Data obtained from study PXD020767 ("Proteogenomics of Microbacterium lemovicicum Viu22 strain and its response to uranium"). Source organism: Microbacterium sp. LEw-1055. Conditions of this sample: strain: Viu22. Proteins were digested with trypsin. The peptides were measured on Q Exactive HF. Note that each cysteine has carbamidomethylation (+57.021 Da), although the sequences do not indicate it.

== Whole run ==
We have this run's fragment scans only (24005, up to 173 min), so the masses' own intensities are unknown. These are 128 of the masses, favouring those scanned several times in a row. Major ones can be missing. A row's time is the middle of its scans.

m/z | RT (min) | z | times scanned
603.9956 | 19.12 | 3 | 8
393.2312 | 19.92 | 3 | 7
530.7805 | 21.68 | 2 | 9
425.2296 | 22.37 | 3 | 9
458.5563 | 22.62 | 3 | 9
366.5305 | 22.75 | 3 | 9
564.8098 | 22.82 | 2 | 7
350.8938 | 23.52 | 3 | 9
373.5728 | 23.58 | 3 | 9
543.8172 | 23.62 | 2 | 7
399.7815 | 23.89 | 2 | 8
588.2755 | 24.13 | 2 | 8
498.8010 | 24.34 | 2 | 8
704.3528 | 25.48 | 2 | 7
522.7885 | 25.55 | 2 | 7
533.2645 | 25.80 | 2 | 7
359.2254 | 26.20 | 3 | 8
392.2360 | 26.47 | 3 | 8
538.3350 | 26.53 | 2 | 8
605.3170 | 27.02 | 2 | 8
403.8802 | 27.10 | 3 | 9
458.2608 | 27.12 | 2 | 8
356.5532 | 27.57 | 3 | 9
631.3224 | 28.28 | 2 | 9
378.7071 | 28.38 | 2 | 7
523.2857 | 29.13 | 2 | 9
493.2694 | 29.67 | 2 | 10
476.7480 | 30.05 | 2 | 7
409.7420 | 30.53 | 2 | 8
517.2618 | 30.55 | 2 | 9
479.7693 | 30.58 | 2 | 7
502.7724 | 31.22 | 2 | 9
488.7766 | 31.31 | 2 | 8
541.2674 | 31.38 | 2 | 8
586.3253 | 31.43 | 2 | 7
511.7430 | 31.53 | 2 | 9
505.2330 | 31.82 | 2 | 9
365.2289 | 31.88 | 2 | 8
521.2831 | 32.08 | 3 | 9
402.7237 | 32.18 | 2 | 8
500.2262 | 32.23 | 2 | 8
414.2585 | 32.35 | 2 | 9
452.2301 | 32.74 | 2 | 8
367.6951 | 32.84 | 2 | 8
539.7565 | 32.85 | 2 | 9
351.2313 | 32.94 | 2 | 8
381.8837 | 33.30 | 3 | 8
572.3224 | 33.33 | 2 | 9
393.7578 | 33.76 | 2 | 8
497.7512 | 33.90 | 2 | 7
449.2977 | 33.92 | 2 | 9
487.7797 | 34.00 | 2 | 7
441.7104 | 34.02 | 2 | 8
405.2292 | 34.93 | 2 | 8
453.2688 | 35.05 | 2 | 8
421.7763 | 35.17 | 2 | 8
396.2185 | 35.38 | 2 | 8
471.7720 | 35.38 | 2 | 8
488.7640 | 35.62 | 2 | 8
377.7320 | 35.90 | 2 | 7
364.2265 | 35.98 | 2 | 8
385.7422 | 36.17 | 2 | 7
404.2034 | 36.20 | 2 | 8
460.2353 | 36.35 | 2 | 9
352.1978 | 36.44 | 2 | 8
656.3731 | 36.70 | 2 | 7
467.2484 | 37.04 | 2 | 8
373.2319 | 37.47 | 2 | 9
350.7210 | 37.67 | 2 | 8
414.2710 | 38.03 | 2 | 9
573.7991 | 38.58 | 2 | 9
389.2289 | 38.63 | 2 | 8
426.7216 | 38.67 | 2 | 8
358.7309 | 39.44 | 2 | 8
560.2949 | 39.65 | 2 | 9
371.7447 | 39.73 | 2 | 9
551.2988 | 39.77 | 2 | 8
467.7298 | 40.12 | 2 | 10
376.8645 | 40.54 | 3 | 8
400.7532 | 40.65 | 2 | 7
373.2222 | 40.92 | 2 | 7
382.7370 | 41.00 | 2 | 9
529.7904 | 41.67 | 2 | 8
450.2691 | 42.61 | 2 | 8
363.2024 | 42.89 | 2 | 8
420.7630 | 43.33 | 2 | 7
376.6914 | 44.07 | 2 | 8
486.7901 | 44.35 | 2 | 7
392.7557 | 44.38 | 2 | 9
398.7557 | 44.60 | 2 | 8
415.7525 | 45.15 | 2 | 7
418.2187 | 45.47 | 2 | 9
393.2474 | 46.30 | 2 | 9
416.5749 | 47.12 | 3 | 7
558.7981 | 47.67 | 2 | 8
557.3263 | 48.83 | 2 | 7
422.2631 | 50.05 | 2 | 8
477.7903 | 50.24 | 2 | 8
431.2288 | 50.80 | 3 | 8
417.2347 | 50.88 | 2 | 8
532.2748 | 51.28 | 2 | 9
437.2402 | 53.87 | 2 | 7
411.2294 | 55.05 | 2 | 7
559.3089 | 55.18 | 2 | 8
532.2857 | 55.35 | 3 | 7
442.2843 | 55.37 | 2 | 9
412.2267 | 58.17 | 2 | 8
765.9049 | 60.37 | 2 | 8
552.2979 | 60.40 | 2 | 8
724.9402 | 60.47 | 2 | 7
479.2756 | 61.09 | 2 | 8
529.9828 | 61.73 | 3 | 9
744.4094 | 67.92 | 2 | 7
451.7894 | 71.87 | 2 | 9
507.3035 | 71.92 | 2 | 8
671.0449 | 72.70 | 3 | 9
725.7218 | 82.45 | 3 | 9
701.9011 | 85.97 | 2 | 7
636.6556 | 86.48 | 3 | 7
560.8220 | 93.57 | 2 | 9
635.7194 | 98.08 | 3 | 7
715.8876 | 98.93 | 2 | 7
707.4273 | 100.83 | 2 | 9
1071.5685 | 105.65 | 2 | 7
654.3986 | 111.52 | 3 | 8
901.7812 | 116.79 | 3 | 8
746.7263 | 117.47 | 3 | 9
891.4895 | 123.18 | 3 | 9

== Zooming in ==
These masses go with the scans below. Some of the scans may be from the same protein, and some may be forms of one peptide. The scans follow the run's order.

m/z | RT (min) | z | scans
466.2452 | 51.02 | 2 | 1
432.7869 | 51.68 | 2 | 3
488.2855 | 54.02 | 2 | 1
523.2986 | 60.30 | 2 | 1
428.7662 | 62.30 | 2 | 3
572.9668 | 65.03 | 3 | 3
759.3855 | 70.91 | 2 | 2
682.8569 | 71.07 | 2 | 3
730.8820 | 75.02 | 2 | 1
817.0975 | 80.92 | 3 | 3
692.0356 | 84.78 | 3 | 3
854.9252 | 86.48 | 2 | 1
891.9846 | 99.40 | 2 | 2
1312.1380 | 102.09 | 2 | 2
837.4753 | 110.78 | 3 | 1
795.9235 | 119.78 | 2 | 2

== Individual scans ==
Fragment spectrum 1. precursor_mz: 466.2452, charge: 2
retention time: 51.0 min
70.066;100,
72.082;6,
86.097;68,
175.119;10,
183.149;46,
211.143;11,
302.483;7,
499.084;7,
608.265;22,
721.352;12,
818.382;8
Suggested sequence: IPLGMMNR [90%]
Interpreted peaks:
Imm-P 70.066
Imm-L/I 86.097
y1 175.119
a2 183.149
b2 211.143
y5 608.265
y6 721.352

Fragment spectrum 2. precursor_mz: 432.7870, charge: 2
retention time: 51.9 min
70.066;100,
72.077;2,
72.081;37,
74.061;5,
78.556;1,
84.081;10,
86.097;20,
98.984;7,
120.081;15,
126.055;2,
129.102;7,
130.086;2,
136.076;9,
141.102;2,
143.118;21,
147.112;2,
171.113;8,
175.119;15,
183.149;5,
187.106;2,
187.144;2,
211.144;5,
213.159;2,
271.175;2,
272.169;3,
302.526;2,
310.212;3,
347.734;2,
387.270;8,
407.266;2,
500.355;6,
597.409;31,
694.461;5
Suggested sequence: VAPPLVIR [80%]
Interpreted peaks:
Imm-P 70.066
Imm-V 72.081
Imm-L/I 86.097
a2 143.118
b2 171.113
y1 175.119
internal PL-CO 183.149
internal PL 211.144
internal LV 213.159
y2-NH3 271.175
internal PLV 310.212
y6^2 347.734
y3 387.270
internal PPLV 407.266
y4 500.355
y5 597.409
y6 694.461

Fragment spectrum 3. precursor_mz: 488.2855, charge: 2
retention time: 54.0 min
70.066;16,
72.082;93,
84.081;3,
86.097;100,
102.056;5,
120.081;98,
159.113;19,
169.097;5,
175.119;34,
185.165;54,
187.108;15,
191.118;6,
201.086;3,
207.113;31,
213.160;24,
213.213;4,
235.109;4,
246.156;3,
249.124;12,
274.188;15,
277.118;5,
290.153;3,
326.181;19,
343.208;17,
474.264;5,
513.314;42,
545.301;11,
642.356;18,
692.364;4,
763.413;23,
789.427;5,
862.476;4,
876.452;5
Suggested sequence: IVAFAAEVR [99%]
Interpreted peaks:
Imm-V 72.082
Imm-L/I 86.097
Imm-E 102.056
Imm-F 120.081
y1 175.119
a2 185.165
internal AE 201.086
b2 213.160
y2 274.188
y4 474.264
y5 545.301
y6 692.364
y7 763.413
y8 862.476
Apparently also in the isolation window: VSFEGLPAR, charge 2, m/z 488.27; its peaks: b2 187.108, y2 246.156, y3 343.208, y5 513.314, y6 642.356, y7 789.427, y8 876.452

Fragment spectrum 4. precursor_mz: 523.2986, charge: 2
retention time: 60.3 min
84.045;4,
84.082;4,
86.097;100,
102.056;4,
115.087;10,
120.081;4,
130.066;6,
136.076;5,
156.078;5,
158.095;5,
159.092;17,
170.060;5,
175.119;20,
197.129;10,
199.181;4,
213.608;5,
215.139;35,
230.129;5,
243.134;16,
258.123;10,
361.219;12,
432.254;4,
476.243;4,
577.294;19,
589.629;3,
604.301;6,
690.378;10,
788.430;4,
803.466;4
Suggested sequence: ELLLTDSVR [99%]
Interpreted peaks:
Imm-E-H2O 84.045
Imm-L/I 86.097
a1 102.056
y1 175.119
a2 215.139
b2 243.134
y3 361.219
y4 476.243
y5 577.294
y6 690.378
y7 803.466

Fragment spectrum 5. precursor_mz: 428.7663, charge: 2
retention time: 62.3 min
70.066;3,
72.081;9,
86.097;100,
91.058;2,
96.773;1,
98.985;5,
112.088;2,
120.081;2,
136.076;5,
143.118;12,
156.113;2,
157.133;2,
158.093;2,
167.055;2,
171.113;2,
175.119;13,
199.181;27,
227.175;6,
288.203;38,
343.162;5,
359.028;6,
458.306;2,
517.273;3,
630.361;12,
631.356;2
Suggested sequence: LLLNDLR [95%]
Interpreted peaks:
Imm-L/I 86.097
Imm-R-NH3 112.088
y1-NH3 158.093
y1 175.119
a2 199.181
b2 227.175
y2 288.203
internal LND 343.162
y4 517.273
y5 630.361

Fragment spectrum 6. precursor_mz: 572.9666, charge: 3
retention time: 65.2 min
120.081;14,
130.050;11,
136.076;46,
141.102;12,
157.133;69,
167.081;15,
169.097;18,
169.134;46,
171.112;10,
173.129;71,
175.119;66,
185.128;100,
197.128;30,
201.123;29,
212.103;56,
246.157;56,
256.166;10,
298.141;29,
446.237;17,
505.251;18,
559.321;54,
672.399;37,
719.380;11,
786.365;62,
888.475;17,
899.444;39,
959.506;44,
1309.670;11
Suggested sequence: VPPNPAELLGSHAMQR [90%]
Interpreted peaks:
a2 169.134
y1 175.119
b2 197.128
internal PAE 298.141
y4 505.251
y7 786.365
y8 899.444
y12 1309.670
Apparently also in the isolation window: LAASEILAEAR, charge 2, m/z 572.32; its peaks: b2 185.128, y2 246.157, b3 256.166, y4 446.237, y5 559.321, y6 672.399, y8 888.475, y9 959.506

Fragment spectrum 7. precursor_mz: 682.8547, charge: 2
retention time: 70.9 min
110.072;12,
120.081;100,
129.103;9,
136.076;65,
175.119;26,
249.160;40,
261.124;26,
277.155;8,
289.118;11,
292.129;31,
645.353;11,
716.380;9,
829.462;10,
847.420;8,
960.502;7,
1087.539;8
Suggested sequence: YLEELAGLYHR via the M+1 peak [99%]
Interpreted peaks:
Imm-H 110.072
Imm-Y 136.076
y1 175.119
a2 249.160
b2 277.155
y5 645.353
y6 716.380
y7 829.462
y9 1087.539

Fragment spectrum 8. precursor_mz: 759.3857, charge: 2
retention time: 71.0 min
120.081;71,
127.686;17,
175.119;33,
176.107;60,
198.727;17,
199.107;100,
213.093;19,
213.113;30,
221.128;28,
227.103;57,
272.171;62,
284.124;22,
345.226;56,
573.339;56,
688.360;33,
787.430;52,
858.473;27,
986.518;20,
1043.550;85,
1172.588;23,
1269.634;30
Suggested sequence: FTPEGGAAVDIDLGR [99%]
Interpreted peaks:
Imm-F 120.081
y1 175.119
internal TP 199.107
a2 221.128
internal PE 227.103
internal PEG 284.124
y3 345.226
y5 573.339
y6 688.360
y7 787.430
y8 858.473
y10 986.518
y11 1043.550
y12 1172.588
y13 1269.634

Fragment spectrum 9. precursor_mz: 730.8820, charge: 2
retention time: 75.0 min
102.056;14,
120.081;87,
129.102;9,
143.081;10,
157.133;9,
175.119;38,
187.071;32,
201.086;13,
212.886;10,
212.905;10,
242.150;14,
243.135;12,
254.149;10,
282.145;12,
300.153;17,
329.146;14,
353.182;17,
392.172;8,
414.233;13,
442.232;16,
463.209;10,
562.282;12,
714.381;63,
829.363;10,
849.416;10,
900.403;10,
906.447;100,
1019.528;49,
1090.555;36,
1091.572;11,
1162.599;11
Suggested sequence: EGIAAIGSSLVAGCR [99%]
Interpreted peaks:
a1 102.056
internal AA 143.081
y1 175.119
b2 187.071
internal GIA 242.150
b3-H2O 282.145
b3 300.153
b4-H2O 353.182
y3 392.172
a5 414.233
b5 442.232
y4 463.209
y5 562.282
y8 849.416
y9 906.447
y10 1019.528
y11 1090.555

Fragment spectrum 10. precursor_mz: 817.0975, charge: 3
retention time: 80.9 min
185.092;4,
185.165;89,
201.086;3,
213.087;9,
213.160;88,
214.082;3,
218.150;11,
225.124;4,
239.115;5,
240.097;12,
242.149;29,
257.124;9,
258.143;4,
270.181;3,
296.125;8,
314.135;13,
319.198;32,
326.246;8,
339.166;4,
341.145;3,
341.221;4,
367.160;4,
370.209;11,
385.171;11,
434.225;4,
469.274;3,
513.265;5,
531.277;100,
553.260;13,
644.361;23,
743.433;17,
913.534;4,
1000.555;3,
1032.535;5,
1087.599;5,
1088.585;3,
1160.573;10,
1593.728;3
Suggested sequence: no reliable match

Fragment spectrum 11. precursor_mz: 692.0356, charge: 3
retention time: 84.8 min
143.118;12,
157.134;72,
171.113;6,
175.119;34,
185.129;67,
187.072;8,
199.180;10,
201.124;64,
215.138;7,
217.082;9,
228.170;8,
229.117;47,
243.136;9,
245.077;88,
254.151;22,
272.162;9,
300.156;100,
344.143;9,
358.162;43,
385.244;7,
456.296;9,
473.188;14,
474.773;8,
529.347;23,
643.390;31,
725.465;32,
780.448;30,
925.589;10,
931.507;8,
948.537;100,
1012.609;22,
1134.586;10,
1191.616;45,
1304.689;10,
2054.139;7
Suggested sequence: LADIDELLGGEPAHNAAIVR [99%]
Interpreted peaks:
internal LG-CO 143.118
a2 157.134
internal LG 171.113
y1 175.119
b2 185.129
internal AD 187.072
internal DI-CO 201.124
internal EL-CO 215.138
internal DE-CO 217.082
internal DI 229.117
internal EL 243.136
internal DE 245.077
a3 272.162
b3 300.156
internal DID 344.143
internal IDE 358.162
internal DIDE 473.188
y9^2 474.773
y5 529.347
y6 643.390
y7 780.448
y9-NH3 931.507
y9 948.537
y12 1191.616

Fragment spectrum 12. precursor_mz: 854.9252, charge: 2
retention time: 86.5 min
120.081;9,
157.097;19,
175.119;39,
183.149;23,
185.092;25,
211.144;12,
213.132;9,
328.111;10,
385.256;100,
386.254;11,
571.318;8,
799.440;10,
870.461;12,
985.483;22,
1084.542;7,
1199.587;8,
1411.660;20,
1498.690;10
Suggested sequence: LPSPDDVDALDADPLR [99%]
Interpreted peaks:
internal PS-CO 157.097
y1 175.119
a2 183.149
internal PS 185.092
b2 211.144
internal PDD 328.111
y3 385.256
y5 571.318
y7 799.440
y8 870.461
y9 985.483
y10 1084.542
y11 1199.587
y13 1411.660
y14 1498.690

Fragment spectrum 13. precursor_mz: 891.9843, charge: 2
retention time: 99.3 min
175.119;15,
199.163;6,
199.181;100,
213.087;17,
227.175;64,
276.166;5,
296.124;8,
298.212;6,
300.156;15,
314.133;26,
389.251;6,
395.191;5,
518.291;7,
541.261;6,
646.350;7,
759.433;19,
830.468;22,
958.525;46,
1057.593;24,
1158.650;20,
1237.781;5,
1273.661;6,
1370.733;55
Suggested sequence: LLADPDTVQALQELTR [99%]
Interpreted peaks:
y1 175.119
a2 199.181
internal DP 213.087
b2 227.175
y2 276.166
internal PDT-H2O 296.124
b3 298.212
internal LAD 300.156
internal PDT 314.133
y3 389.251
y4 518.291
internal PDTVQ 541.261
y5 646.350
y6 759.433
y7 830.468
y8 958.525
y9 1057.593
y10 1158.650
y11 1273.661
y12 1370.733

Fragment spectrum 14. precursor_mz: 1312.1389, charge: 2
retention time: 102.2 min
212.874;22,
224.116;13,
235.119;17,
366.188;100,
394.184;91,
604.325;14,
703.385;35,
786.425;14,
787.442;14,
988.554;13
Suggested sequence: AANHPLVTLAETMDEGADKAAELANA [60%]
Interpreted peaks:
internal HP 235.119
a4 366.188
b4 394.184
b6 604.325
b7 703.385
b8-H2O 786.425
y8 787.442
b10 988.554

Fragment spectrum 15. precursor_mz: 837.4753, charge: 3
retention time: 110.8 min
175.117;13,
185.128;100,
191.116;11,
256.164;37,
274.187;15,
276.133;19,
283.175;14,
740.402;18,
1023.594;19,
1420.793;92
Suggested sequence: IAAFGAFVSLLPGKDGLLHISEVR [90%]
Interpreted peaks:
y1 175.117
b2 185.128
b3 256.164
y2 274.187
internal AFG 276.133
internal PGK 283.175
y6 740.402
y9 1023.594
y13 1420.793

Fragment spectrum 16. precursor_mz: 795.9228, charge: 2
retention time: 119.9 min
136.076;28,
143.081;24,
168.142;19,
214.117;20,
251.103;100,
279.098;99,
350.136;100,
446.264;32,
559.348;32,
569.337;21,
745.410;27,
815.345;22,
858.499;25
Suggested sequence: DYAAAAGILADLGIEK [90%]
Interpreted peaks:
Imm-Y 136.076
internal AA 143.081
internal AAA 214.117
a2 251.103
b2 279.098
b3 350.136
y4 446.264
y5 559.348
y7 745.410
y8 858.499

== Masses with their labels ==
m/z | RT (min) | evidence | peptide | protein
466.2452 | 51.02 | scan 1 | IPLGMMNR | -
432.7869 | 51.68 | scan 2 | VAPPLVIR (uncertain) | -
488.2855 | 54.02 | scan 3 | IVAFAAEVR | a variant or close relative of argS
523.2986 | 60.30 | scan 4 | ELLLTDSVR | -
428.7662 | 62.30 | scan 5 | LLLNDLR | -
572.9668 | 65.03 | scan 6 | VPPNPAELLGSHAMQR | -
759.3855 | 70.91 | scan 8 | FTPEGGAAVDIDLGR | -
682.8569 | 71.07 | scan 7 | YLEELAGLYHR via the M+1 peak | argS
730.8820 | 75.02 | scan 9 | EGIAAIGSSLVAGCR | -
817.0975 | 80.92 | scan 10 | unknown | -
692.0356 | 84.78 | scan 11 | LADIDELLGGEPAHNAAIVR | -
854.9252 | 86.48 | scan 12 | LPSPDDVDALDADPLR | -
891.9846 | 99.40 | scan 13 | LLADPDTVQALQELTR | -
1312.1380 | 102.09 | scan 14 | AANHPLVTLAETMDEGADKAAELANA (uncertain) | -
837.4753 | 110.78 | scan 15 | IAAFGAFVSLLPGKDGLLHISEVR | -
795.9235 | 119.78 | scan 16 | DYAAAAGILADLGIEK | -

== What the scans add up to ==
- Scans 3 and 7: 2 peptides of Arginine--tRNA ligase (argS, A0A4Y3QI05, Microbacterium testaceum) or of its close relatives.